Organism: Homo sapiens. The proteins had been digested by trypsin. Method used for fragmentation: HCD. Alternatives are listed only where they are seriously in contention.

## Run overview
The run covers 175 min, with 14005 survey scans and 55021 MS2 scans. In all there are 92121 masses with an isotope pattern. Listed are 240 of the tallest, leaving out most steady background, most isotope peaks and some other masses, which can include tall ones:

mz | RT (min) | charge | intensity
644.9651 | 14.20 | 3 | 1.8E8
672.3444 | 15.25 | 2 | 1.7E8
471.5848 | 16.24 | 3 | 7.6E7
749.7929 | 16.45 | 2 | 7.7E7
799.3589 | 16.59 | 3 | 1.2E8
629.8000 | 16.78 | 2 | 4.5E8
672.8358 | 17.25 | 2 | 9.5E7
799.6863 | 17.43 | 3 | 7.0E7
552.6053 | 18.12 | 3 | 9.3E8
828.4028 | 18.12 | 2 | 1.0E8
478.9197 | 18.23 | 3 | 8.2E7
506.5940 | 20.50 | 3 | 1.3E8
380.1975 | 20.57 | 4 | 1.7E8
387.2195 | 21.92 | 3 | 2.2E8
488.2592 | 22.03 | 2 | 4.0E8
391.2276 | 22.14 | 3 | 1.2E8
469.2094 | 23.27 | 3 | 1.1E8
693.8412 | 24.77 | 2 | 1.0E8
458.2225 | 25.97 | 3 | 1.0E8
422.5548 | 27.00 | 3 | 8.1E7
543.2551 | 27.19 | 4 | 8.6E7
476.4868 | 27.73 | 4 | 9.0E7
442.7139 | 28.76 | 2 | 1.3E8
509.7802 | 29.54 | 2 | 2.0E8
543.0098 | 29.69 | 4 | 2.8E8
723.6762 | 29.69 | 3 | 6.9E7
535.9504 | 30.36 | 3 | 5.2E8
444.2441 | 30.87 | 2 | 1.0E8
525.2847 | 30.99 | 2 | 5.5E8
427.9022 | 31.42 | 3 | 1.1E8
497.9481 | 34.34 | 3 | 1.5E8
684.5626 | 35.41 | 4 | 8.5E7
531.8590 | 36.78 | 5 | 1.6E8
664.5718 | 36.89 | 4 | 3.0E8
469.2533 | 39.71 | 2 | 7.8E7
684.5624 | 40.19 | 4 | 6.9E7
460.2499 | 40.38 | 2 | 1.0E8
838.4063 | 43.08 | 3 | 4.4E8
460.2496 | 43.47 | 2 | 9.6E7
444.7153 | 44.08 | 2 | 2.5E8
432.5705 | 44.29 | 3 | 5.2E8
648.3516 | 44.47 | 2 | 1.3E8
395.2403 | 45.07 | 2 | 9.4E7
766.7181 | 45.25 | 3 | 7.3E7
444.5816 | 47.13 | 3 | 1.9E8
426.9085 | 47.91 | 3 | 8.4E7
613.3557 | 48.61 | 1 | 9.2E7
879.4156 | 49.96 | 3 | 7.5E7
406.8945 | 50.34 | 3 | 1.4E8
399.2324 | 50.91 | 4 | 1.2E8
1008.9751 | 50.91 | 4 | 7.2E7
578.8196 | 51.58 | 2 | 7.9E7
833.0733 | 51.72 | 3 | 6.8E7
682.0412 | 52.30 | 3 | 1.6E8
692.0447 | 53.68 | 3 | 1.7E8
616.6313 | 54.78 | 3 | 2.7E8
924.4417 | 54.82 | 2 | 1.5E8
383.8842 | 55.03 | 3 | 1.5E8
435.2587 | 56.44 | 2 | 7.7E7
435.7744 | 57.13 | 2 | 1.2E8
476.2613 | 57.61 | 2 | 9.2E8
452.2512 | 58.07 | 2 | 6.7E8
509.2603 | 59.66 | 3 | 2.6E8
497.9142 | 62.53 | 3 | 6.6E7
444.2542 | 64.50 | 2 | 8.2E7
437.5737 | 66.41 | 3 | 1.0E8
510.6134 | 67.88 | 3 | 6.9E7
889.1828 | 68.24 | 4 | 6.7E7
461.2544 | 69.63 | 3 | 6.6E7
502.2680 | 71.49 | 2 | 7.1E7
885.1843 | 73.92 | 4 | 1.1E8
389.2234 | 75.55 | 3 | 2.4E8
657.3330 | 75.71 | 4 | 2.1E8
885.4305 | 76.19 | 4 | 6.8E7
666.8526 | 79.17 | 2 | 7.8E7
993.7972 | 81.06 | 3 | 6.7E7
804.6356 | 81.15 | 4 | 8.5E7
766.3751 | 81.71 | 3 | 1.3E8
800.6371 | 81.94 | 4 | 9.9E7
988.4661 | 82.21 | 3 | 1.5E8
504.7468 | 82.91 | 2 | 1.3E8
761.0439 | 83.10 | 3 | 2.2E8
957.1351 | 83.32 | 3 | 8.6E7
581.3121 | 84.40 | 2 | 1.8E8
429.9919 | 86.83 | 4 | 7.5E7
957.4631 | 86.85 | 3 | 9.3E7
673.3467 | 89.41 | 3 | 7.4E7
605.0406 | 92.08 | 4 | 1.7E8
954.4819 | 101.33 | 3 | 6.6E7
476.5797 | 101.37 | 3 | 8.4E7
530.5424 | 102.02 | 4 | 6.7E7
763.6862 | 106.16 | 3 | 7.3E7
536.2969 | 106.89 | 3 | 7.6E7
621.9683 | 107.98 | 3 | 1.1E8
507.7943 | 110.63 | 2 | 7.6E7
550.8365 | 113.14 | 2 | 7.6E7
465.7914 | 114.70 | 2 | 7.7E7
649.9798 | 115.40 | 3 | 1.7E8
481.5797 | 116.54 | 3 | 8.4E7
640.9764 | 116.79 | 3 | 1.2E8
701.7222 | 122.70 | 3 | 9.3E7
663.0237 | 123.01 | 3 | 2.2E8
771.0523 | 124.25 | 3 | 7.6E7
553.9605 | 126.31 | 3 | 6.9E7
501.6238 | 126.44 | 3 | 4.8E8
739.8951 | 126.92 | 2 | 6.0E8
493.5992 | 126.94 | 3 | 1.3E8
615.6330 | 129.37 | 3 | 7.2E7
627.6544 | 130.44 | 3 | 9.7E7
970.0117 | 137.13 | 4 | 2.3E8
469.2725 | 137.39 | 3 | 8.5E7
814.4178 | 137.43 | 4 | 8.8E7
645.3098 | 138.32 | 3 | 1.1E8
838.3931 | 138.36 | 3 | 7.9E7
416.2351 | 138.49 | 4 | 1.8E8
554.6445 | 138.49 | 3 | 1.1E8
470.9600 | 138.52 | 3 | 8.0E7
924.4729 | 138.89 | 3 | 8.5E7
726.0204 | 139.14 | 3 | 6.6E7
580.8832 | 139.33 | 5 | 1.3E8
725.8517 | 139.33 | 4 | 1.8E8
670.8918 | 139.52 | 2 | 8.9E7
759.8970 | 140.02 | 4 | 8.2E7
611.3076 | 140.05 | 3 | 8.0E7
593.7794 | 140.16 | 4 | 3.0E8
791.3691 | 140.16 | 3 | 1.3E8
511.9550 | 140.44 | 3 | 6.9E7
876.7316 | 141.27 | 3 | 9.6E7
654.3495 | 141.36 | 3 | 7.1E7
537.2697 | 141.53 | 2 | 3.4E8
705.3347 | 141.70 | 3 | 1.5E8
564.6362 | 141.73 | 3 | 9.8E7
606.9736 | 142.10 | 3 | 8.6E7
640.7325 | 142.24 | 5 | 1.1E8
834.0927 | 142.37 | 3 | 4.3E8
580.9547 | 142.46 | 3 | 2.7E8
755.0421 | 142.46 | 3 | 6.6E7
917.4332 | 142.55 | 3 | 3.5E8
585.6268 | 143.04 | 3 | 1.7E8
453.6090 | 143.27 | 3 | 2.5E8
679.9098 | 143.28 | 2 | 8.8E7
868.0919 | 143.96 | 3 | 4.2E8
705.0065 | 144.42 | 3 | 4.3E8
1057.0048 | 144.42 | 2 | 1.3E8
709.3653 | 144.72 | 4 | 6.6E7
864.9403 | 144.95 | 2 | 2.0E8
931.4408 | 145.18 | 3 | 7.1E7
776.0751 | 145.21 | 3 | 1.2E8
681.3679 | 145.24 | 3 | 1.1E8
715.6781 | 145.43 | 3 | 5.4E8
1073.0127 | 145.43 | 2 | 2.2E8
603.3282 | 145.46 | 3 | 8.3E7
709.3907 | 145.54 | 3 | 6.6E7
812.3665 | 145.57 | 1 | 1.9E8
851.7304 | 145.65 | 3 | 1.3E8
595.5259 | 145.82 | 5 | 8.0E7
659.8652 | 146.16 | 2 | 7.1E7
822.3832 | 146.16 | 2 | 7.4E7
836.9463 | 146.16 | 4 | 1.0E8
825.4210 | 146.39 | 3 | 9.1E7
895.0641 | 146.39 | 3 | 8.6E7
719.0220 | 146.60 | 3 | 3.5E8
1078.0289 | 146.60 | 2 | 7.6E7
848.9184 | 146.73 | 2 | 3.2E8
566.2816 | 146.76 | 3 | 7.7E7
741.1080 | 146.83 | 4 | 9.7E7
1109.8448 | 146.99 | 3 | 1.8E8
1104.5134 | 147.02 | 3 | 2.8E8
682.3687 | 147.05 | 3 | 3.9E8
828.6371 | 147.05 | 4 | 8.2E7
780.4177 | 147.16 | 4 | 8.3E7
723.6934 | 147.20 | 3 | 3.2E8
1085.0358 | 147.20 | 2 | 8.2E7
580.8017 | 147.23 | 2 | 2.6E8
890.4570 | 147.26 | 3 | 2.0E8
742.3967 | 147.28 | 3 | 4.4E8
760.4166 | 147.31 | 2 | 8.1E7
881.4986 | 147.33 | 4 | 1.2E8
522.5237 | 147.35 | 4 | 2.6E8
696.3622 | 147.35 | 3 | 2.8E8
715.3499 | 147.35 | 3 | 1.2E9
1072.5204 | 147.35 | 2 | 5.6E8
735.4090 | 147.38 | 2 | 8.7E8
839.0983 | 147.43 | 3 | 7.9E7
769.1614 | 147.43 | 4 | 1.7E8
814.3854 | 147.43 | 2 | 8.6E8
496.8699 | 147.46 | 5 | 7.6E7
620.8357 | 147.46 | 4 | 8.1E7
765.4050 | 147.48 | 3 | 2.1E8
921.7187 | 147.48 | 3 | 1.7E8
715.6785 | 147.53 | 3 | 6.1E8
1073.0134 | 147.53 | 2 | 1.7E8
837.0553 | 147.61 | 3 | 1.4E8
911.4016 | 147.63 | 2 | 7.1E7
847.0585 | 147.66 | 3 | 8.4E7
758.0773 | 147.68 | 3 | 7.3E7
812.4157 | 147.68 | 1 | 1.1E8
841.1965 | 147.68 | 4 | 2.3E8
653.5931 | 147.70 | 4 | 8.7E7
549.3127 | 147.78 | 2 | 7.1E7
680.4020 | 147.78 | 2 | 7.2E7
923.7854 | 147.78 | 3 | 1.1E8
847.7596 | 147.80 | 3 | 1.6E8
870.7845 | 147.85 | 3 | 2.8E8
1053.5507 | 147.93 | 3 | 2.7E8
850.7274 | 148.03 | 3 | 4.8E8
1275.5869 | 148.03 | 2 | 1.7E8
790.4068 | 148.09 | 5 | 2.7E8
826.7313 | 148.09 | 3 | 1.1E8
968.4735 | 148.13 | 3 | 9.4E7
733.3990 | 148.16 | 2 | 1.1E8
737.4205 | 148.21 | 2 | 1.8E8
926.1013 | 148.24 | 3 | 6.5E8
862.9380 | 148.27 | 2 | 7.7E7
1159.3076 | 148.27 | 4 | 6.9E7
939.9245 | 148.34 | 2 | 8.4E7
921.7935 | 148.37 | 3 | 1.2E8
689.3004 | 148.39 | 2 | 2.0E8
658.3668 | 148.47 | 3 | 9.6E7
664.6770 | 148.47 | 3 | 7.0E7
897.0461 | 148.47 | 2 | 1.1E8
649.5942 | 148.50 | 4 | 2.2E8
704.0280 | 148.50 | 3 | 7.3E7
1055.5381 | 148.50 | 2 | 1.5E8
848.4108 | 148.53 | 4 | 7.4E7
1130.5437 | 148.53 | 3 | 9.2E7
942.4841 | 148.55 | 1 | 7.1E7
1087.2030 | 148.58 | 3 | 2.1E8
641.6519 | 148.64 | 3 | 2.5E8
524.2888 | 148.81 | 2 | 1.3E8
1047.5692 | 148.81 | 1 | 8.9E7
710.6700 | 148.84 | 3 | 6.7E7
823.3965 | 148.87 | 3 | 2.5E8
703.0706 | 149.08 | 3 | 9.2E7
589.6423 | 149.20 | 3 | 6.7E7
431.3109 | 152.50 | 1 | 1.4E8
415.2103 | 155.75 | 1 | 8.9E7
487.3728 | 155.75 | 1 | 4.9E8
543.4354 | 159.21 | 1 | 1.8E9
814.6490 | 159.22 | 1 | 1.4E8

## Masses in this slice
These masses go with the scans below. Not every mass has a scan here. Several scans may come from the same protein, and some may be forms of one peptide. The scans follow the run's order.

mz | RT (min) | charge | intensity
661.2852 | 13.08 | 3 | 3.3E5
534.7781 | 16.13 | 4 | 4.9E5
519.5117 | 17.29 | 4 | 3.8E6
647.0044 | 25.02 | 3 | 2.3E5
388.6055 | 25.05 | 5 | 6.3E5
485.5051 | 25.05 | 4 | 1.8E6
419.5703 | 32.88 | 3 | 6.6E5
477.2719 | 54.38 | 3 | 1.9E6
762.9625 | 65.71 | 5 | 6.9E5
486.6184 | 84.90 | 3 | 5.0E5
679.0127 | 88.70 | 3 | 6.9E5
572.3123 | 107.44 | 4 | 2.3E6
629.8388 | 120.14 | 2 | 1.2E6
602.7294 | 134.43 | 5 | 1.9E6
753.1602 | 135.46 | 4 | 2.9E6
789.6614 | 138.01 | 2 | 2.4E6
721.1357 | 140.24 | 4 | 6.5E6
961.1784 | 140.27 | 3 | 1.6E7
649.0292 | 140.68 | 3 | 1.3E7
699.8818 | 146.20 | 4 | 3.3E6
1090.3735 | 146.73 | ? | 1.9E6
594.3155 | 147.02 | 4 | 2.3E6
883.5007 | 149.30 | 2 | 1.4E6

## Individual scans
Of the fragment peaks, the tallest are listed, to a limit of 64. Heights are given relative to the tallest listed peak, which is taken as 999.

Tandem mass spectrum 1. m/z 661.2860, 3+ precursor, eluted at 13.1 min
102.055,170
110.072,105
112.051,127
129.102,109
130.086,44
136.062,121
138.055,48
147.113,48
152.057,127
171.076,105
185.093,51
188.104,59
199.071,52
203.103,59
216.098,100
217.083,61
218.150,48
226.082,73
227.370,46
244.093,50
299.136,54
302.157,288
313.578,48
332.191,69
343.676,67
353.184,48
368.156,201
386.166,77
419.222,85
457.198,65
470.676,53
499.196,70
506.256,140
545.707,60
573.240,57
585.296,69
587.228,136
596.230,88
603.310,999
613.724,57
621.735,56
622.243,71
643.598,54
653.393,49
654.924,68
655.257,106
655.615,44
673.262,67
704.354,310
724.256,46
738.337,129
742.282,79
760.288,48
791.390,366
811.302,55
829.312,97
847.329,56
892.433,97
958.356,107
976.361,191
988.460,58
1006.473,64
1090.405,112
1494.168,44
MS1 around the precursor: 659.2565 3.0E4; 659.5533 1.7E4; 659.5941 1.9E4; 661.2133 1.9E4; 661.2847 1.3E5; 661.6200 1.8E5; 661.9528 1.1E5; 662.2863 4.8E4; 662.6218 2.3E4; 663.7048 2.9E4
Peak identities: y1 = 147.113, y2 = 218.150, y3 = 332.191, y4 = 419.222, y5 = 506.256, y6 = 603.310, y6²⁺ = 302.157, y7 = 704.354, y8 = 791.390, y9 = 892.433, y10 = 1006.473, b3 = 368.156, b4 = 499.196, b6 = 673.262, b7 = 760.288, b8 = 847.329, b9 = 976.361, b10 = 1090.405, b10²⁺ = 545.707, b11²⁺ = 596.230, y1-H2O = 129.102, y1-NH3 = 130.086, y6-H2O = 585.296, y7-H2O²⁺ = 343.676, y10-H2O = 988.460, b6-H2O = 655.257, b7-H2O = 742.282, b8-H2O = 829.312, b9-H2O = 958.356, b11-H2O²⁺ = 587.228, a2 = 203.103, p-NH3³⁺ = 655.615, internal PS = 185.093, internal NT-CO = 188.104, internal SE-H2O = 199.071, internal NT = 216.098, internal SE = 217.083, internal EN-H2O = 226.082, internal EN = 244.093, internal PSSN = 386.166, imm E = 102.055, imm H = 110.072
Assignment: TEHMSSSSENTSTPSSNAK (99%)
Protein: Adenomatous polyposis coli protein (APC, P25054)

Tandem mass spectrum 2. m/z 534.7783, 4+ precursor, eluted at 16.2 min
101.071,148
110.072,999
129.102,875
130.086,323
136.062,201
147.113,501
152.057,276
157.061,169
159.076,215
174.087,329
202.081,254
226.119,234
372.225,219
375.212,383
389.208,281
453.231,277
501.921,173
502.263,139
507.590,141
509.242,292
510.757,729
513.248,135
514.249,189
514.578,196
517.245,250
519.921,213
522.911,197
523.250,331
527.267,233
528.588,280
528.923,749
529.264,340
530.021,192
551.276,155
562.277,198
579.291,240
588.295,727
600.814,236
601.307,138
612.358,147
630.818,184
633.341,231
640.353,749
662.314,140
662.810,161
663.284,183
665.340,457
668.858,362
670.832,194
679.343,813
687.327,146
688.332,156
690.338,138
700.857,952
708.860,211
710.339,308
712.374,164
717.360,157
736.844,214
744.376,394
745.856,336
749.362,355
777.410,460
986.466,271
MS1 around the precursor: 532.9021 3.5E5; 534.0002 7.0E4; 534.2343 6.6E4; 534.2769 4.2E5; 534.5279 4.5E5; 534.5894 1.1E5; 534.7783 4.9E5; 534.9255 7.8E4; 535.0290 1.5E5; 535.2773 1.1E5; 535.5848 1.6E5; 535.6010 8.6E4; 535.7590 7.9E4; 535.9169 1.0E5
Peak identities: y1 = 147.113, y3 = 372.225, y12²⁺ = 630.818, y13²⁺ = 679.343, y13³⁺ = 453.231, b4 = 527.267, b5 = 640.353, b6 = 777.410, b6²⁺ = 389.208, b16³⁺ = 588.295, y1-H2O = 129.102, y1-NH3 = 130.086, y13-NH3²⁺ = 670.832, b10-H2O²⁺ = 551.276, a5 = 612.358, p-NH3⁴⁺ = 530.021, imm Q = 101.071, imm H = 110.072
Assignment: RQNQLHPSSAQSRSGQPQK as its M+2 isotope (90%)
Protein: Adenomatous polyposis coli protein (APC, P25054)

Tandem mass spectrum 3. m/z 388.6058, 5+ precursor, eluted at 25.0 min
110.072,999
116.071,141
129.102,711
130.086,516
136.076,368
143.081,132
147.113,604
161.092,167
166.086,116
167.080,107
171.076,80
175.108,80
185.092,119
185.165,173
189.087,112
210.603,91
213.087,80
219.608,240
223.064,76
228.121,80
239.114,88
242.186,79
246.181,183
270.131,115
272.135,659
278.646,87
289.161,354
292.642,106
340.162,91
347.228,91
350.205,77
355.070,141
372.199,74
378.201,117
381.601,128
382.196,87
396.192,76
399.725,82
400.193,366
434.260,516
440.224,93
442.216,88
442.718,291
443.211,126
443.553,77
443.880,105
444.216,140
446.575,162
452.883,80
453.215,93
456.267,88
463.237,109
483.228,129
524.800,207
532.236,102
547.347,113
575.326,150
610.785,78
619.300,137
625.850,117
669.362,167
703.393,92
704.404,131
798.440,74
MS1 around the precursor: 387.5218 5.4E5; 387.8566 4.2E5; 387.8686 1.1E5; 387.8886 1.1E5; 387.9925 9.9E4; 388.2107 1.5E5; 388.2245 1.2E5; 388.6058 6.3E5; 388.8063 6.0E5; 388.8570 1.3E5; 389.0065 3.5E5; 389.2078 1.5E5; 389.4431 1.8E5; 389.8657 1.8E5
Peak identities: y1 = 147.113, y2 = 246.181, y3 = 347.228, y4 = 434.260, y5 = 547.347, y7 = 798.440, y7²⁺ = 399.725, y8²⁺ = 456.267, y9²⁺ = 524.800, y9³⁺ = 350.205, y10²⁺ = 575.326, y11²⁺ = 625.850, y12²⁺ = 669.362, y12³⁺ = 446.575, b2 = 272.135, b3 = 400.193, y1-H2O = 129.102, y1-NH3 = 130.086, b4-H2O = 483.228, b5-H2O²⁺ = 292.642, b11-H2O²⁺ = 619.300, a3 = 372.199, internal TS-CO = 161.092, internal TS-H2O = 171.076, internal TS = 189.087, internal TH = 239.114, internal TTH = 340.162, imm H = 110.072
Assignment: RDQTTSTTHINHISTVK (99%)
Protein: Protein FAM171B (FAM171B, Q6P995)

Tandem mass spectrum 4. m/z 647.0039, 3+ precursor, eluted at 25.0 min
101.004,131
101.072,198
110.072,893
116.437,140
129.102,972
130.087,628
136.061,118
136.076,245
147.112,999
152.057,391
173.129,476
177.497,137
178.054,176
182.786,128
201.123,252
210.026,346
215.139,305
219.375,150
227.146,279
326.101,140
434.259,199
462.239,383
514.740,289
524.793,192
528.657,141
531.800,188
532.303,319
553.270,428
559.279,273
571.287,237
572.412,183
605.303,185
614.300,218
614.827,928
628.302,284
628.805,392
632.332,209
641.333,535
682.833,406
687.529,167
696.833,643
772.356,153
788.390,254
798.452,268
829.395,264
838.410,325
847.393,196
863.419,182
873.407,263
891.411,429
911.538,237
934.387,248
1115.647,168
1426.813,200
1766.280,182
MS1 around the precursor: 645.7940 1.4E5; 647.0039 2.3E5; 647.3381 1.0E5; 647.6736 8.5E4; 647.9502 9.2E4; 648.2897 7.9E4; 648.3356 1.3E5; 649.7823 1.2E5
Same neutral mass as scan 3, at another charge and at about the same time. Shared peaks include scan 3's y1, y4, y7 and y9²⁺.
Peak identities: y1 = 147.112, y4 = 434.259, y7 = 798.452, y8 = 911.538, y9²⁺ = 524.793, b8 = 891.411, b9²⁺ = 514.740, b10²⁺ = 571.287, b11²⁺ = 628.302, b12²⁺ = 696.833, y1-H2O = 129.102, y1-NH3 = 130.087, b7-H2O = 772.356, b8-H2O = 873.407, b15-H2O²⁺ = 838.410, a8 = 863.419, p-NH3³⁺ = 641.333, imm Q = 101.072, imm H = 110.072, b11²⁺+i = 628.805
Assignment: RDQTTSTTHINHISTVK (90%)
Protein: Protein FAM171B (FAM171B, Q6P995)

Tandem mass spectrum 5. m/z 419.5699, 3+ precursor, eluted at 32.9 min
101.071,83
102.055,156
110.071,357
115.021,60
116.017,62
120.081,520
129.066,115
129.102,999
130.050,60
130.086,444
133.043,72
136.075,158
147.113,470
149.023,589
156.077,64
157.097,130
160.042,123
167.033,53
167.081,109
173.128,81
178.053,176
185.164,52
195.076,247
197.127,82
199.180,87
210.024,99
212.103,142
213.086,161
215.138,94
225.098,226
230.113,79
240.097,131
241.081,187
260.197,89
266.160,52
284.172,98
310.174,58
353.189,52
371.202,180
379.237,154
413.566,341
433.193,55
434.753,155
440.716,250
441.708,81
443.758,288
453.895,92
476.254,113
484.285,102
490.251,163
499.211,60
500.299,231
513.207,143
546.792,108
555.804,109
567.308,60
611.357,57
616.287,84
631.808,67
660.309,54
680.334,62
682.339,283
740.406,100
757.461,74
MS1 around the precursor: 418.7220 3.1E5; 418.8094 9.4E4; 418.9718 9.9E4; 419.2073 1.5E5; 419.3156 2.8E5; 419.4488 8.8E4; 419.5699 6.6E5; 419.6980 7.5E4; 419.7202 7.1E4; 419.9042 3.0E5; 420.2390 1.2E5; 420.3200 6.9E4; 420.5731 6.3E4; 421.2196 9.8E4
Peak identities: y1 = 147.113, y2 = 260.197, y6 = 757.461, y6²⁺ = 379.237, y7²⁺ = 443.758, y8²⁺ = 500.299, y1-H2O = 129.102, y1-NH3 = 130.086, y7-H2O²⁺ = 434.753, b2-H2O = 240.097, b2-NH3 = 241.081, b7-H2O²⁺ = 440.716, b8-H2O²⁺ = 490.251, b9-H2O²⁺ = 546.792, a1 = 101.071, a2 = 230.113, p-H2O³⁺ = 413.566, imm E = 102.055
Assignment: QELENQRVLK (99%)
Protein: Switch-associated protein 70 (SWAP70, Q9UH65)

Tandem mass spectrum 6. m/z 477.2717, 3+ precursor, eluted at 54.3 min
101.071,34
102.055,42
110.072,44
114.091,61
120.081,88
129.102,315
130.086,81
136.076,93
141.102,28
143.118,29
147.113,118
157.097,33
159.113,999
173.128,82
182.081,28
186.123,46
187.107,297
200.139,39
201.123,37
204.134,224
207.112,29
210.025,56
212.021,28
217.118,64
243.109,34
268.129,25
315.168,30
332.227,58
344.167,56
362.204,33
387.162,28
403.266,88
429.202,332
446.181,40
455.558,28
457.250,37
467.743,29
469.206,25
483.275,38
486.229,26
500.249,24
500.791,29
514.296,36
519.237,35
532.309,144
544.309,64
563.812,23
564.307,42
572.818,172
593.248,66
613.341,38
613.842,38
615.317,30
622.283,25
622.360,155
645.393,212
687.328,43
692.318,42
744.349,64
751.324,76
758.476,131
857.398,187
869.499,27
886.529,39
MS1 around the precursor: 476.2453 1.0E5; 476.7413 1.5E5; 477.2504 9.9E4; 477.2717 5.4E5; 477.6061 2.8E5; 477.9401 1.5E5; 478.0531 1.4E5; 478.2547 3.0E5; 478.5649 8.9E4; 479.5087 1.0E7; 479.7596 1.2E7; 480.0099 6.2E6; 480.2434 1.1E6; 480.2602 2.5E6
Peak identities: y1 = 147.113, y2 = 204.134, y3 = 332.227, y4 = 403.266, y5 = 532.309, y6 = 645.393, y7 = 758.476, y8 = 886.529, y9²⁺ = 500.791, y10²⁺ = 544.309, y11²⁺ = 572.818, b2 = 187.107, b12²⁺ = 613.842, y1-H2O = 129.102, y1-NH3 = 130.086, y2-H2O = 186.123, y5-H2O = 514.296, y11-H2O²⁺ = 563.812, y11-NH3²⁺ = 564.307, a2 = 159.113, internal VG = 157.097, internal AK = 200.139, internal NQ = 243.109, internal GSNQ = 387.162, imm Q = 101.071, imm E = 102.055
Assignment: SVVGSNQLIEAKGK (99%)
Protein: Septin-2 (SEPTIN2, Q15019)

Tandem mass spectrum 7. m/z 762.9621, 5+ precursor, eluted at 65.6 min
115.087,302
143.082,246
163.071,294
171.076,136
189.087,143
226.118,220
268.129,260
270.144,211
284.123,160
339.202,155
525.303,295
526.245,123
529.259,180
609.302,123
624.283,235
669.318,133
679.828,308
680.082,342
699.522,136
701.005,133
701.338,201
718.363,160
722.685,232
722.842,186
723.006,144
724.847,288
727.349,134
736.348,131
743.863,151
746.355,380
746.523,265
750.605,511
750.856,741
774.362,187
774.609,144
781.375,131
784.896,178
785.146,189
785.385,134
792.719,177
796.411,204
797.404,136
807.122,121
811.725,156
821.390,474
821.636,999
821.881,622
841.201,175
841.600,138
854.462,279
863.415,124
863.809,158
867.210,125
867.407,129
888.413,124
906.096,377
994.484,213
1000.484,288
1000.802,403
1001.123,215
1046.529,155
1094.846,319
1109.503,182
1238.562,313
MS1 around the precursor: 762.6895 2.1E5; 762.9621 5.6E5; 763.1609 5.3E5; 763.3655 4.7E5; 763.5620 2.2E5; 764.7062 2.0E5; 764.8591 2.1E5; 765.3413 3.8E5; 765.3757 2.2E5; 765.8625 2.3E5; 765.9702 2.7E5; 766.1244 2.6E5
Peak identities: y7 = 718.363, y9 = 994.484, y10 = 1109.503, y11 = 1238.562, y12²⁺ = 669.318, y20³⁺ = 727.349, y24³⁺ = 867.407, b15²⁺ = 750.856, y7-NH3 = 701.338
Assignment: HILDGGSGVIMEHPGEESPGRKSTVEDFEANTSPTK as its M+2 isotope (45%)
Protein: Protein FAM171B (FAM171B, Q6P995), if the peptide is right

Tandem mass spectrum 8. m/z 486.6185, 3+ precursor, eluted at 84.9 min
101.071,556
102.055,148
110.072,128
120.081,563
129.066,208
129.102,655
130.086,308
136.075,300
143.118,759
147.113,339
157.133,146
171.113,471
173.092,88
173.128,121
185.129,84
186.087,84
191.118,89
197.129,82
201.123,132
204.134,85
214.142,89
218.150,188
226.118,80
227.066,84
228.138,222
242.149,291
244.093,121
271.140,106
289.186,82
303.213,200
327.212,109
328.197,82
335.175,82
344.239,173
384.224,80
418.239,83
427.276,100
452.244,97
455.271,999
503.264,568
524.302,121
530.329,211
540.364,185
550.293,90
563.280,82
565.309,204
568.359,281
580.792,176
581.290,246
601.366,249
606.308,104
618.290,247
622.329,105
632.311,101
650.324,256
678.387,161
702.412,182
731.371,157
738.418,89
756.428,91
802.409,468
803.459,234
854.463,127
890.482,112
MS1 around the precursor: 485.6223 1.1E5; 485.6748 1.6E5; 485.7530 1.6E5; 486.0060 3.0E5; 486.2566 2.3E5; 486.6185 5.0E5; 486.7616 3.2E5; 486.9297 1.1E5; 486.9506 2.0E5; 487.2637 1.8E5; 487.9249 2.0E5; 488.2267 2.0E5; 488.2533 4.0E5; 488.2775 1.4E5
Peak identities: y1 = 147.113, y2 = 218.150, y5 = 530.329, y6 = 601.366, y7 = 702.412, y8 = 803.459, y9 = 890.482, b3 = 327.212, b4 = 455.271, b4²⁺ = 228.138, b5 = 568.359, b6²⁺ = 328.197, b7 = 756.428, y1-H2O = 129.102, y1-NH3 = 130.086, y2-NH3 = 201.123, b7-H2O = 738.418, a4 = 427.276, a5 = 540.364, internal AAQ = 271.140, internal AAQI = 384.224, imm Q = 101.071
Assignment: RGLQISTTAAQIAK (99%)
Protein: Adenomatous polyposis coli protein (APC, P25054)
Probably co-isolated: AFRSSTIQDQQLFDRK (4+), giving y2 = 303.213, y3 = 418.239, y4 = 565.309, b6 = 650.324, y5 = 678.387

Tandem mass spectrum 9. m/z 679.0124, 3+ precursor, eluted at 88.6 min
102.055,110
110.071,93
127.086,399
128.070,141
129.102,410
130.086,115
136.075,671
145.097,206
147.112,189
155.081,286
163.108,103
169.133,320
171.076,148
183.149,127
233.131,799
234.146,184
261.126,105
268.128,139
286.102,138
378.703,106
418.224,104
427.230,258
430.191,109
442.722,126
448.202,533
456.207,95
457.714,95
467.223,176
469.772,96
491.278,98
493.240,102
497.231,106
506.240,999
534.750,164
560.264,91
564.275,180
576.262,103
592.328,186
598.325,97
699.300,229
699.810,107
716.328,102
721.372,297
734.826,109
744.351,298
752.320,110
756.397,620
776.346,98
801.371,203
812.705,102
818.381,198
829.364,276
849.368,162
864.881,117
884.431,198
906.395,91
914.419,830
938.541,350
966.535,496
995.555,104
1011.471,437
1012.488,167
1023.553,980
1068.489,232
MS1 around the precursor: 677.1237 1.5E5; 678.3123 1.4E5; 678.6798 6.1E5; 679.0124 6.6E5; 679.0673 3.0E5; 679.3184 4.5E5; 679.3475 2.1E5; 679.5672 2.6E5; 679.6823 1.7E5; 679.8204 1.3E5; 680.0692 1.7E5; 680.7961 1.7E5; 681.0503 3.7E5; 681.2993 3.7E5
Peak identities: -
Assignment: none found

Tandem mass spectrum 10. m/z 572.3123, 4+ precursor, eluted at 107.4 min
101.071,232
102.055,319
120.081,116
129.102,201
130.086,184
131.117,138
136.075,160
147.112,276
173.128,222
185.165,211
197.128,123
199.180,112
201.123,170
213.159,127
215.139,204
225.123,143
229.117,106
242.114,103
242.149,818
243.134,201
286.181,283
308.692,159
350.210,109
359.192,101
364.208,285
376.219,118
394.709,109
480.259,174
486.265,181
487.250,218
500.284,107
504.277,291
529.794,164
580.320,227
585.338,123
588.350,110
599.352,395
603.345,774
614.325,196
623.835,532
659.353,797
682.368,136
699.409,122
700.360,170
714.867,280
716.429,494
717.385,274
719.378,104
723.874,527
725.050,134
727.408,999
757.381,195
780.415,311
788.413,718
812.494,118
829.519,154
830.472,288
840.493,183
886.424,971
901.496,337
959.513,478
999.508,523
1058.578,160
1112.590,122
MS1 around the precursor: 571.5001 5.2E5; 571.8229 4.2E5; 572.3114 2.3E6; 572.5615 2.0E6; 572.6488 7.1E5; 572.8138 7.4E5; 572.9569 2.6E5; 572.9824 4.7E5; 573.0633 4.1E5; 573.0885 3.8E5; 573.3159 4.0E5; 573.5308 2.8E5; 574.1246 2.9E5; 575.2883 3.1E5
Peak identities: y1 = 147.112, y5 = 588.350, y6 = 717.385, y7 = 830.472, y8 = 959.513, y8²⁺ = 480.259, y9 = 1058.578, y9²⁺ = 529.794, y10²⁺ = 580.320, y11²⁺ = 623.835, y12²⁺ = 659.353, y13²⁺ = 723.874, y14²⁺ = 780.415, y19³⁺ = 725.050, b2 = 243.134, b4 = 500.284, b5 = 599.352, b6 = 727.408, b6²⁺ = 364.208, b7 = 840.493, y1-H2O = 129.102, y1-NH3 = 130.086, y6-NH3 = 700.360, y13-H2O²⁺ = 714.867, b2-H2O = 225.123, a2 = 215.139, a6 = 699.409, a7 = 812.494, internal TV-CO = 173.128, internal TV = 201.123, internal VE = 229.117, internal QI = 242.149, internal ASTV = 359.192, internal ERTV = 486.265, imm Q = 101.071, imm E = 102.055
Assignment: IERTVQIEASTVEIEERGVK (99%)
Protein: Septin-2 (SEPTIN2, Q15019)

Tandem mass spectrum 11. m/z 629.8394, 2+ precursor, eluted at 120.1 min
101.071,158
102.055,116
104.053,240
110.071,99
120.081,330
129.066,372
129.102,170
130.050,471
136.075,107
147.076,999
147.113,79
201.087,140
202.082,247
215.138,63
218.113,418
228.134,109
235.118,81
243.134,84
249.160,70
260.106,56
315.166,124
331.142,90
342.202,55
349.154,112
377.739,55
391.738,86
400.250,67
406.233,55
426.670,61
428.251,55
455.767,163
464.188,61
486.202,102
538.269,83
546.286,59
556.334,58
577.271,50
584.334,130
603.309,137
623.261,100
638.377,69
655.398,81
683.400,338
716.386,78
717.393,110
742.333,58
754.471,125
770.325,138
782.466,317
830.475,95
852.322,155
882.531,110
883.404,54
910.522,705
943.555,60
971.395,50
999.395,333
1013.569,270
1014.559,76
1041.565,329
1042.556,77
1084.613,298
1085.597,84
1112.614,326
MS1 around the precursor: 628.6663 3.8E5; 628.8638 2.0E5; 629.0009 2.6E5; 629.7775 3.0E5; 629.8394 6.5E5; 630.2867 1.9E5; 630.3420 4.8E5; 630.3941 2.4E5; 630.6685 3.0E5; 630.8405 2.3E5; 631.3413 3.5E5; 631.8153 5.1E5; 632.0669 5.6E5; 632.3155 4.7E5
Peak identities: y1 = 147.076, y2 = 218.113, y3 = 349.154, b5 = 584.334, b6 = 683.400, b6²⁺ = 342.202, b7 = 782.466, b7²⁺ = 391.738, b8 = 910.522, b8²⁺ = 455.767, b9 = 1041.565, b10 = 1112.614, y1-H2O = 129.066, y1-NH3 = 130.050, y2-NH3 = 201.087, y3-H2O = 331.142, a5 = 556.334, a7 = 754.471, a8 = 882.531, a9 = 1013.569, a10 = 1084.613, internal VQ = 228.134, internal QM = 260.106, imm Q = 101.071, imm M = 104.053
Assignment: AWRAVVVQMAQ (99%)
Protein: Membrane protein MLC1 (MLC1, Q15049)

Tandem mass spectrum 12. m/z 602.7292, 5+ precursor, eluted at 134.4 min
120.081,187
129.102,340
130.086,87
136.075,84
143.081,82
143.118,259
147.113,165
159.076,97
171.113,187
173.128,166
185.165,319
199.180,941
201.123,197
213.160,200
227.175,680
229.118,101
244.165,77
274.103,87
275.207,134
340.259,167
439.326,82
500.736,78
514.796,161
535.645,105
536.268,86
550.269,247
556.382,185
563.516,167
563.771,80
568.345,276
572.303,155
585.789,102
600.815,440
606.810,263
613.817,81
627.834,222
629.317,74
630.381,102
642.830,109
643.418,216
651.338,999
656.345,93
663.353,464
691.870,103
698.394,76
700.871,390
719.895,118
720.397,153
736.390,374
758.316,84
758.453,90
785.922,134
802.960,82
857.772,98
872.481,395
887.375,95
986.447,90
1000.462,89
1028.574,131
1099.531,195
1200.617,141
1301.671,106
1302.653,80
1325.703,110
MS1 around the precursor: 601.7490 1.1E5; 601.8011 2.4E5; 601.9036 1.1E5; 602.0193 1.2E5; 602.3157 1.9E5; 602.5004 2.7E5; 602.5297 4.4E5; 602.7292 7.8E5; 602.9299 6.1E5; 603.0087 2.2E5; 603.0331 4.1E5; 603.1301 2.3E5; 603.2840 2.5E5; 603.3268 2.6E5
Peak identities: y1 = 147.113, y2 = 275.207, y5 = 556.382, y6 = 643.418, y8 = 872.481, y10 = 1028.574, y10²⁺ = 514.796, y11²⁺ = 572.303, y12 = 1200.617, y12²⁺ = 600.815, y13 = 1301.671, y13²⁺ = 651.338, y14²⁺ = 700.871, y15²⁺ = 736.390, y16²⁺ = 785.922, b2 = 227.175, b3 = 340.259, b4 = 439.326, b11²⁺ = 627.834, b12 = 1325.703, b12²⁺ = 663.353, b13²⁺ = 719.895, y1-H2O = 129.102, y1-NH3 = 130.086, y13-NH3²⁺ = 642.830, y14-H2O²⁺ = 691.870, b26-NH3²⁺ = 1302.653, a2 = 199.180, internal VA-CO = 143.118, internal TG = 159.076, internal VA = 171.113, internal VT-CO = 173.128, internal IV-CO = 185.165, internal VT = 201.123, internal IV = 213.160, internal VE = 229.118, internal TGD = 274.103, b13²⁺+i = 720.397
Assignment: LIIVEGC(+57.02)QRQGAIVAVTGDGVNDSPALKK as its M+1 isotope (90%)
Protein: Sodium/potassium-transporting ATPase subunit alpha-1 (ATP1A1, P05023) (or a close relative)

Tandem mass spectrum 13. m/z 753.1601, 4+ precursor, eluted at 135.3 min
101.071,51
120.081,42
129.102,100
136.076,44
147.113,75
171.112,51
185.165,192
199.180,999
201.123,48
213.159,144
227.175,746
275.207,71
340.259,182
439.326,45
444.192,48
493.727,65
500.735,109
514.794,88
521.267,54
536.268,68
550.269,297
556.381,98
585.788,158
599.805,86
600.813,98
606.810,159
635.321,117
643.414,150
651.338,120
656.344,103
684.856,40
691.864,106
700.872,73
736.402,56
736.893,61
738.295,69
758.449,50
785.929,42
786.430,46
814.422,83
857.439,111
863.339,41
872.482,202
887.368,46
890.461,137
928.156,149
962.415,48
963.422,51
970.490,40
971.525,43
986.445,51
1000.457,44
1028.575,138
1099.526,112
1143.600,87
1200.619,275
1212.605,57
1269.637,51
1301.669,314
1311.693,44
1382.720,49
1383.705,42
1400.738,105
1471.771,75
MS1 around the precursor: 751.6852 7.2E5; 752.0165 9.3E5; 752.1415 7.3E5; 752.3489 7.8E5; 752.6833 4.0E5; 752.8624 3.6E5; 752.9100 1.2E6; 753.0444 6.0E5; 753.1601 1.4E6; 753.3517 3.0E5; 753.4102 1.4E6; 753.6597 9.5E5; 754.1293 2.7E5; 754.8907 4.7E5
Peak identities: y1 = 147.113, y2 = 275.207, y5 = 556.381, y6 = 643.414, y8 = 872.482, y10 = 1028.575, y10²⁺ = 514.794, y11 = 1143.600, y12 = 1200.619, y12²⁺ = 600.813, y13 = 1301.669, y13²⁺ = 651.338, y14 = 1400.738, y14²⁺ = 700.872, y15 = 1471.771, y16²⁺ = 785.929, y24³⁺ = 814.422, y25³⁺ = 857.439, y26³⁺ = 890.461, y27³⁺ = 928.156, b2 = 227.175, b3 = 340.259, b4 = 439.326, y1-H2O = 129.102, y14-H2O = 1382.720, y14-NH3 = 1383.705, y14-H2O²⁺ = 691.864, a2 = 199.180, internal VA = 171.112, internal IV-CO = 185.165, internal VT = 201.123, internal IV = 213.159, imm Q = 101.071, y16²⁺+i = 786.430
Assignment: LIIVEGC(+57.02)QRQGAIVAVTGDGVNDSPALKK as its M+1 isotope (90%)
Protein: Sodium/potassium-transporting ATPase subunit alpha-1 (ATP1A1, P05023) (or a close relative)

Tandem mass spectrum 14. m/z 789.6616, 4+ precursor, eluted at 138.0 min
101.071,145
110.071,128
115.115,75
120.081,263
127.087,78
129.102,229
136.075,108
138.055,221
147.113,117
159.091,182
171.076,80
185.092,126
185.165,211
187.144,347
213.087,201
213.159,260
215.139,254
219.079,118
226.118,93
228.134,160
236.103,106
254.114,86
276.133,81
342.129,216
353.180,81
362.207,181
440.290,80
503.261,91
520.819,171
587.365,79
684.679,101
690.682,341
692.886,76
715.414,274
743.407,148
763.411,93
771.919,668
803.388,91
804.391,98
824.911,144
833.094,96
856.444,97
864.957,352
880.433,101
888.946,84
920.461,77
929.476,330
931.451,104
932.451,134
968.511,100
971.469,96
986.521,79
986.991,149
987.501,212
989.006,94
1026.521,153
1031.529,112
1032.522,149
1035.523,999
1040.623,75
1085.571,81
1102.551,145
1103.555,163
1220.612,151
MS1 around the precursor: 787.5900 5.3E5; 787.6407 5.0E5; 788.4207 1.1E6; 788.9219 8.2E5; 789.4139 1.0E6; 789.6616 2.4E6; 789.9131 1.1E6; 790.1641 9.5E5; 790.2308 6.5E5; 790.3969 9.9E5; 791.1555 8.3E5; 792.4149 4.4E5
Peak identities: y1 = 147.113, y9 = 1040.623, y9²⁺ = 520.819, y12²⁺ = 692.886, y13²⁺ = 743.407, y14²⁺ = 771.919, y15²⁺ = 864.957, y16²⁺ = 929.476, y17²⁺ = 986.991, y18²⁺ = 1035.523, y18³⁺ = 690.682, y22²⁺ = 1220.612, b2 = 213.159, b4 = 440.290, b6 = 715.414, b9 = 986.521, y1-H2O = 129.102, y14-NH3²⁺ = 763.411, y15-NH3²⁺ = 856.444, y16-H2O²⁺ = 920.461, y18-H2O²⁺ = 1026.521, b9-H2O = 968.511, a2 = 185.165, internal PS = 185.092, internal PD = 213.087, internal QP = 226.118, internal VQ = 228.134, internal QF = 276.133, internal PDE = 342.129, internal VQFQ = 503.261, imm Q = 101.071, imm F = 120.081, imm W = 159.091, y17²⁺+i = 987.501
Assignment: VIVQFQPSSVPDEWGTTQDGQTRPRVVK as its M+1 isotope (99%)
Protein: SEC23-interacting protein (SEC23IP, Q9Y6Y8)

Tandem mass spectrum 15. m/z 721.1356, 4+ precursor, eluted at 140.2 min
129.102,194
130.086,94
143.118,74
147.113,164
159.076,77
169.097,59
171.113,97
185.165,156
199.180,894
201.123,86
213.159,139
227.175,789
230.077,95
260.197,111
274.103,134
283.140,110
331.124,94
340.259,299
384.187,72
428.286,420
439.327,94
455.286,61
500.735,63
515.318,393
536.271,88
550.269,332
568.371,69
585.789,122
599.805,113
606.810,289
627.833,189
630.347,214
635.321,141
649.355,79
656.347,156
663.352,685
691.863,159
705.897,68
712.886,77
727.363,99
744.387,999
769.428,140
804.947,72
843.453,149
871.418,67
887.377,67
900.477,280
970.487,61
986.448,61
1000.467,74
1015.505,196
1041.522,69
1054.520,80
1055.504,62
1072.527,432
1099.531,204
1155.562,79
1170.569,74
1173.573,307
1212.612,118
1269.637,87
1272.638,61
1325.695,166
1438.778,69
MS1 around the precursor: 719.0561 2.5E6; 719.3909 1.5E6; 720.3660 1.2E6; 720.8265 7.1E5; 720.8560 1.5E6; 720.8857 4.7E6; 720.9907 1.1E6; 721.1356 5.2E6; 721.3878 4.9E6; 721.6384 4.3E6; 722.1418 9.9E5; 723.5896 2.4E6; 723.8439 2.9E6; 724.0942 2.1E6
Peak identities: y1 = 147.113, y2 = 260.197, y4 = 428.286, y5 = 515.318, y6 = 630.347, y7 = 744.387, y8 = 843.453, y9 = 900.477, y10 = 1015.505, y11 = 1072.527, y12 = 1173.573, y13 = 1272.638, b2 = 227.175, b3 = 340.259, b4 = 439.327, b5 = 568.371, b11²⁺ = 627.833, b12 = 1325.695, b12²⁺ = 663.352, b13 = 1438.778, b14²⁺ = 769.428, b15²⁺ = 804.947, y1-H2O = 129.102, y1-NH3 = 130.086, y7-NH3 = 727.363, y11-H2O = 1054.520, y11-NH3 = 1055.504, y12-H2O = 1155.562, a2 = 199.180, internal VA-CO = 143.118, internal TG = 159.076, internal PA = 169.097, internal VA = 171.113, internal IV-CO = 185.165, internal VT = 201.123, internal IV = 213.159, internal ND = 230.077, internal TGD = 274.103, internal TGDG = 331.124, internal IIVE = 455.286
Assignment: LIIVEGC(+57.02)QRQGAIVAVTGDGVNDSPALK as its M+1 isotope (90%)
Protein: Sodium/potassium-transporting ATPase subunit alpha-1 (ATP1A1, P05023) (or a close relative)

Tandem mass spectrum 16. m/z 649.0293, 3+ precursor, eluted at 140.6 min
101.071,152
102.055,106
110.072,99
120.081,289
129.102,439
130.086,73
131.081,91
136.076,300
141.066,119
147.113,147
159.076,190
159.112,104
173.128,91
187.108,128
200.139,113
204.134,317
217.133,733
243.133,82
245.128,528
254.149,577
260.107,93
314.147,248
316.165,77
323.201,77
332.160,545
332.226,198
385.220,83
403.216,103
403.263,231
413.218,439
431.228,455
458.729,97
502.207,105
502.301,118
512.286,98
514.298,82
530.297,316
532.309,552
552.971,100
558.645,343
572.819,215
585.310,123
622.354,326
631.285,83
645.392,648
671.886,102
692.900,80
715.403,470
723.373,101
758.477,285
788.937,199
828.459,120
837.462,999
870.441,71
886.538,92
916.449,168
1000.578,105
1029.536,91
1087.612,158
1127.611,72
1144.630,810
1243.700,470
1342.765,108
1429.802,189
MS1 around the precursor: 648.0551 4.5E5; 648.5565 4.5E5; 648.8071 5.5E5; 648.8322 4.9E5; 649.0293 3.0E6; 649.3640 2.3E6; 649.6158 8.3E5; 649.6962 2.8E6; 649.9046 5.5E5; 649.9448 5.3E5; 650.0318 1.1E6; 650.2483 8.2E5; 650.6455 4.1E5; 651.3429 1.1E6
Relative to scan 6, this peptide measures about 515.27 Da heavier. Recurring here: scan 6's y2, y3, y4, y5, y6, y7, y8 and y11²⁺.
Peak identities: y1 = 147.113, y2 = 204.134, y3 = 332.226, y4 = 403.263, y5 = 532.309, y6 = 645.392, y6²⁺ = 323.201, y7 = 758.477, y8 = 886.538, y9 = 1000.578, y10 = 1087.612, y11 = 1144.630, y11²⁺ = 572.819, y12 = 1243.700, y12²⁺ = 622.354, y13 = 1342.765, y13²⁺ = 671.886, y14 = 1429.802, y14²⁺ = 715.403, y15²⁺ = 788.937, y16²⁺ = 837.462, y16³⁺ = 558.645, b2 = 159.076, y1-H2O = 129.102, y1-NH3 = 130.086, y2-NH3 = 187.108, y5-H2O = 514.298, y11-NH3 = 1127.611, y16-H2O²⁺ = 828.459, b2-H2O = 141.066, b3-H2O = 254.149, a2 = 131.081, internal AK = 200.139, internal PF-CO = 217.133, internal IE = 243.133, internal PF = 245.128, internal PFS-H2O = 314.147, internal PFS = 332.160, internal PFSV = 431.228, internal PFSVV = 530.297, imm Q = 101.071, imm E = 102.055, imm F = 120.081
Assignment: ASIPFSVVGSNQLIEAKGK (99%)
Protein: Septin-2 (SEPTIN2, Q15019)

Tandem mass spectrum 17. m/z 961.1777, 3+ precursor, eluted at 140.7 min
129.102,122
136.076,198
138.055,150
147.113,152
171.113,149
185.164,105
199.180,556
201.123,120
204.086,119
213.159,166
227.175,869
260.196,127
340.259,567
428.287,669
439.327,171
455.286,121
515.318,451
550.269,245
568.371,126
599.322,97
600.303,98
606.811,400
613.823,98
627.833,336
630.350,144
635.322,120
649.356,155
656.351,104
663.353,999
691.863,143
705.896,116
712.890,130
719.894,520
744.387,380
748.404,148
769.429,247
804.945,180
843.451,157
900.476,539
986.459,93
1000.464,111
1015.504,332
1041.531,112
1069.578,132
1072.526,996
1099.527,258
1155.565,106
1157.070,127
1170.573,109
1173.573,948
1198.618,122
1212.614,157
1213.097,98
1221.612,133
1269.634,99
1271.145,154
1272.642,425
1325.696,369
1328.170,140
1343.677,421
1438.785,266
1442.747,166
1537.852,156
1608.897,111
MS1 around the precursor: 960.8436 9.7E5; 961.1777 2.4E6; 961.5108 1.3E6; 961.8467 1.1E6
Peak identities: y1 = 147.113, y2 = 260.196, y4 = 428.287, y5 = 515.318, y6 = 630.350, y7 = 744.387, y8 = 843.451, y9 = 900.476, y10 = 1015.504, y11 = 1072.526, y12 = 1173.573, y13 = 1272.642, y14 = 1343.677, y15 = 1442.747, y24²⁺ = 1221.612, y25²⁺ = 1271.145, b2 = 227.175, b3 = 340.259, b4 = 439.327, b5 = 568.371, b9 = 1069.578, b10²⁺ = 599.322, b11²⁺ = 627.833, b12 = 1325.696, b12²⁺ = 663.353, b13 = 1438.785, b13²⁺ = 719.894, b14 = 1537.852, b14²⁺ = 769.429, b15 = 1608.897, b15²⁺ = 804.945, y1-H2O = 129.102, y12-H2O = 1155.565, y24-NH3²⁺ = 1213.097, a2 = 199.180, internal VA = 171.113, internal IV-CO = 185.164, internal VT = 201.123, internal IV = 213.159, internal IIVE = 455.286
Assignment: LIIVEGC(+57.02)QRQGAIVAVTGDGVNDSPALK as its M+1 isotope (90%)
Protein: Sodium/potassium-transporting ATPase subunit alpha-1 (ATP1A1, P05023) (or a close relative)

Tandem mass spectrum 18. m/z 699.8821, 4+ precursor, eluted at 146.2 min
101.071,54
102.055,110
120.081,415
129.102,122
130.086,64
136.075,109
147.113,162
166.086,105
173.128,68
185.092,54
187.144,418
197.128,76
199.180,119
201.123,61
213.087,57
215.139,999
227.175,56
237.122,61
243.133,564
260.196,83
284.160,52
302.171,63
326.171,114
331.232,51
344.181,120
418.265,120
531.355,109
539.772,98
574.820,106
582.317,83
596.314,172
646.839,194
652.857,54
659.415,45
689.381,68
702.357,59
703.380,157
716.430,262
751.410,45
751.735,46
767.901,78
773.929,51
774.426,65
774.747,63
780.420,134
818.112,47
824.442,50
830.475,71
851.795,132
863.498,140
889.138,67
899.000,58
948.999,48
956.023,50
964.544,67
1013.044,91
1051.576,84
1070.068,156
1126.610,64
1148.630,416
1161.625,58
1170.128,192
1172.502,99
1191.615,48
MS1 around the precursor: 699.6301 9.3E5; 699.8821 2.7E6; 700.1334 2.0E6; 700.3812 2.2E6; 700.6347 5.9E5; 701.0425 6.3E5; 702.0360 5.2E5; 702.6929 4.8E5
Peak identities: y1 = 147.113, y2 = 260.196, y3 = 331.232, y4 = 418.265, y5 = 531.355, y7 = 716.430, y8 = 863.498, y9 = 964.544, y10 = 1051.576, y11 = 1148.630, y11²⁺ = 574.820, y14²⁺ = 773.929, y15²⁺ = 830.475, y16²⁺ = 899.000, y17²⁺ = 956.023, y18²⁺ = 1013.044, y19²⁺ = 1070.068, y20²⁺ = 1126.610, y20³⁺ = 751.410, y21²⁺ = 1170.128, y21³⁺ = 780.420, y22³⁺ = 818.112, y23³⁺ = 851.795, b2 = 243.133, b3 = 344.181, b12²⁺ = 703.380, b13²⁺ = 767.901, b14²⁺ = 824.442, b15³⁺ = 582.317, y1-H2O = 129.102, y1-NH3 = 130.086, y4-NH3²⁺ = 201.123, b3-H2O = 326.171, a2 = 215.139, internal PS = 185.092, internal TLS-H2O = 284.160, internal TLS = 302.171, imm Q = 101.071, imm E = 102.055, imm F = 120.081, y14²⁺+i = 774.426
Assignment: LETLSLNNNHLRELPSTFGQLSALK as its M+1 isotope (99%)
Protein: Leucine-rich repeat-containing protein 57 (LRRC57, Q8N9N7)

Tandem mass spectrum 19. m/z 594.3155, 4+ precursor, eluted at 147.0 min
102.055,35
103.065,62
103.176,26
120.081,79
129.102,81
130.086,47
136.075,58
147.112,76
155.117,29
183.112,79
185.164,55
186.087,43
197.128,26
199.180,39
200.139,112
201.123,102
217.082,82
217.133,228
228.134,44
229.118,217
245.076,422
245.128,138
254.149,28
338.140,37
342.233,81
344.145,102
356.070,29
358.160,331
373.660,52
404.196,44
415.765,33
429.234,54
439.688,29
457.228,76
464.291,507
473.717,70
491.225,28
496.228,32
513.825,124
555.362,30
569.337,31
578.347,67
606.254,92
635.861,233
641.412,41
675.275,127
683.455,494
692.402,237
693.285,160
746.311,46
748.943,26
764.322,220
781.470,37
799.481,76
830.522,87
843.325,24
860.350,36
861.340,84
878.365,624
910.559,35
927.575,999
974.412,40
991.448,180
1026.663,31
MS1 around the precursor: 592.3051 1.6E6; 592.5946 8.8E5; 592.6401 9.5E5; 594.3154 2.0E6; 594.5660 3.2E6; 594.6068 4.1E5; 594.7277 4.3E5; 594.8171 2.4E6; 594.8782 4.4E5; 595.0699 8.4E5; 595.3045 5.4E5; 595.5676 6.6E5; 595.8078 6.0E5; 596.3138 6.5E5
Peak identities: y1 = 147.112, y6 = 683.455, y6²⁺ = 342.233, y7 = 830.522, y7²⁺ = 415.765, y8 = 927.575, y8²⁺ = 464.291, y9²⁺ = 513.825, y10²⁺ = 578.347, y11²⁺ = 635.861, y12²⁺ = 692.402, y13²⁺ = 748.943, b4 = 404.196, b5 = 491.225, b6 = 606.254, b7 = 693.285, b8 = 764.322, b9 = 878.365, b9²⁺ = 439.688, b10 = 991.448, b10²⁺ = 496.228, y1-H2O = 129.102, y1-NH3 = 130.086, y10-H2O²⁺ = 569.337, b7-H2O = 675.275, b7-H2O²⁺ = 338.140, b8-H2O = 746.311, b8-H2O²⁺ = 373.660, b9-H2O = 860.350, b9-NH3 = 861.340, internal AN = 186.087, internal VP = 197.128, internal NI-CO = 200.139, internal LD-CO = 201.123, internal DE-CO = 217.082, internal PF-CO = 217.133, internal NI = 228.134, internal LD = 229.118, internal DE = 245.076, internal PF = 245.128, internal DEV = 344.145, internal LDE = 358.160, internal LDEV = 457.228, imm E = 102.055, imm F = 120.081
Assignment: KGSMSDSANILDEVPFPARVLK (99%)
Protein: Membrane protein MLC1 (MLC1, Q15049)

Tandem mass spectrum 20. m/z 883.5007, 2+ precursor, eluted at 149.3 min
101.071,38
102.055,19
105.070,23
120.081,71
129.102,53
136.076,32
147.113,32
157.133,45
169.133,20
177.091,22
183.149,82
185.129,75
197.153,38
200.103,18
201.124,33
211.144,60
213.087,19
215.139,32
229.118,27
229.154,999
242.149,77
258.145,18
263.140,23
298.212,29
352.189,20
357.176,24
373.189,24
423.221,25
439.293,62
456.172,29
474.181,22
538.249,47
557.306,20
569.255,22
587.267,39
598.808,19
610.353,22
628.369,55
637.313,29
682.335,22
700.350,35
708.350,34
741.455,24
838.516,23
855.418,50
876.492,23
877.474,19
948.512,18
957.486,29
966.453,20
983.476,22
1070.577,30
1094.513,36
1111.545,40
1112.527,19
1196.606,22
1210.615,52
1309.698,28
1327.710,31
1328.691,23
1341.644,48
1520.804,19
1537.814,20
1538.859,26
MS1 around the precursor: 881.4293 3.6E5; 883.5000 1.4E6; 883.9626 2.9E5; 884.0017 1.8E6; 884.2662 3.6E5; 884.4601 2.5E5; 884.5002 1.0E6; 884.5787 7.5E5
Peak identities: y2 = 229.154, y4 = 439.293, b4 = 474.181, b5 = 587.267, b6 = 700.350, b8 = 957.486, b9 = 1070.577, b12 = 1327.710, y2-H2O = 211.144, b2-H2O = 213.087, b4-H2O = 456.172, b5-H2O = 569.255, b6-H2O = 682.335, b11-H2O = 1196.606, b11-H2O²⁺ = 598.808, b12-H2O = 1309.698, a1 = 102.055, internal SL = 201.124, internal KE = 258.145, internal NEL = 357.176
Assignment: ETNELLKELGSLPLPL (90%)
Protein: Syntaxin-12 (STX12, Q86Y82)

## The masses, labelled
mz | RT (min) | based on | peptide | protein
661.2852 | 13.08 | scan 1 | TEHMSSSSENTSTPSSNAK | APC
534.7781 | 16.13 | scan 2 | RQNQLHPSSAQSRSGQPQK as its M+2 isotope | APC
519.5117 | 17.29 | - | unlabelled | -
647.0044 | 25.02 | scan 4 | RDQTTSTTHINHISTVK | FAM171B
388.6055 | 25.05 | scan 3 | RDQTTSTTHINHISTVK | FAM171B
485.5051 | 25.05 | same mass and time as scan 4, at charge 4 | RDQTTSTTHINHISTVK | FAM171B
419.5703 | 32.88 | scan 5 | QELENQRVLK | SWAP70
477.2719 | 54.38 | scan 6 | SVVGSNQLIEAKGK | SEPTIN2
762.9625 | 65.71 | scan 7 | HILDGGSGVIMEHPGEESPGRKSTVEDFEANTSPTK as its M+2 isotope (only a guess) | FAM171B, if the peptide is right
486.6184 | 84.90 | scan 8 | RGLQISTTAAQIAK | APC
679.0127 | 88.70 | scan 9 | unlabelled | -
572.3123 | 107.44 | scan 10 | IERTVQIEASTVEIEERGVK | SEPTIN2
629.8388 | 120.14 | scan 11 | AWRAVVVQMAQ | MLC1
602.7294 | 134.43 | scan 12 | LIIVEGC(+57.02)QRQGAIVAVTGDGVNDSPALKK as its M+1 isotope | ATP1A1 (or a close relative)
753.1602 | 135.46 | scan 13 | LIIVEGC(+57.02)QRQGAIVAVTGDGVNDSPALKK as its M+1 isotope | ATP1A1 (or a close relative)
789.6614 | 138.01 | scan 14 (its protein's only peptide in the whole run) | VIVQFQPSSVPDEWGTTQDGQTRPRVVK as its M+1 isotope | SEC23IP (rests on one peptide)
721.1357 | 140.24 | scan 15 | LIIVEGC(+57.02)QRQGAIVAVTGDGVNDSPALK as its M+1 isotope | ATP1A1 (or a close relative)
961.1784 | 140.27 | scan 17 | LIIVEGC(+57.02)QRQGAIVAVTGDGVNDSPALK as its M+1 isotope | ATP1A1 (or a close relative)
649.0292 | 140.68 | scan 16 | ASIPFSVVGSNQLIEAKGK | SEPTIN2
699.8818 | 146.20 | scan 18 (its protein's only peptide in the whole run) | LETLSLNNNHLRELPSTFGQLSALK as its M+1 isotope | LRRC57 (rests on one peptide)
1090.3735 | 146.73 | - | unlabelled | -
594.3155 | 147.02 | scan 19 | KGSMSDSANILDEVPFPARVLK | MLC1
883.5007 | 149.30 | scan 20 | ETNELLKELGSLPLPL | STX12

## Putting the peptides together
- Scans 1, 2 and 8: 3 peptides of Adenomatous polyposis coli protein (APC, P25054). These scans cover residues 876-889 and 1208-1245 of its 2843 residues.
- Scans 6, 10 and 16: 3 peptides of Septin-2 (SEPTIN2, Q15019). These scans cover residues 75-94 and 233-251 of its 361 residues.
- Scans 11 and 19: 2 peptides of Membrane protein MLC1 (MLC1, Q15049). These scans cover residues 175-196 and 367-377 of its 377 residues.
- Scans 12, 13, 15 and 17: 2 peptides of Sodium/potassium-transporting ATPase subunit alpha-1 (ATP1A1, P05023). These scans cover residues 699-727 of its 1023 residues. Each could also come from a close relative.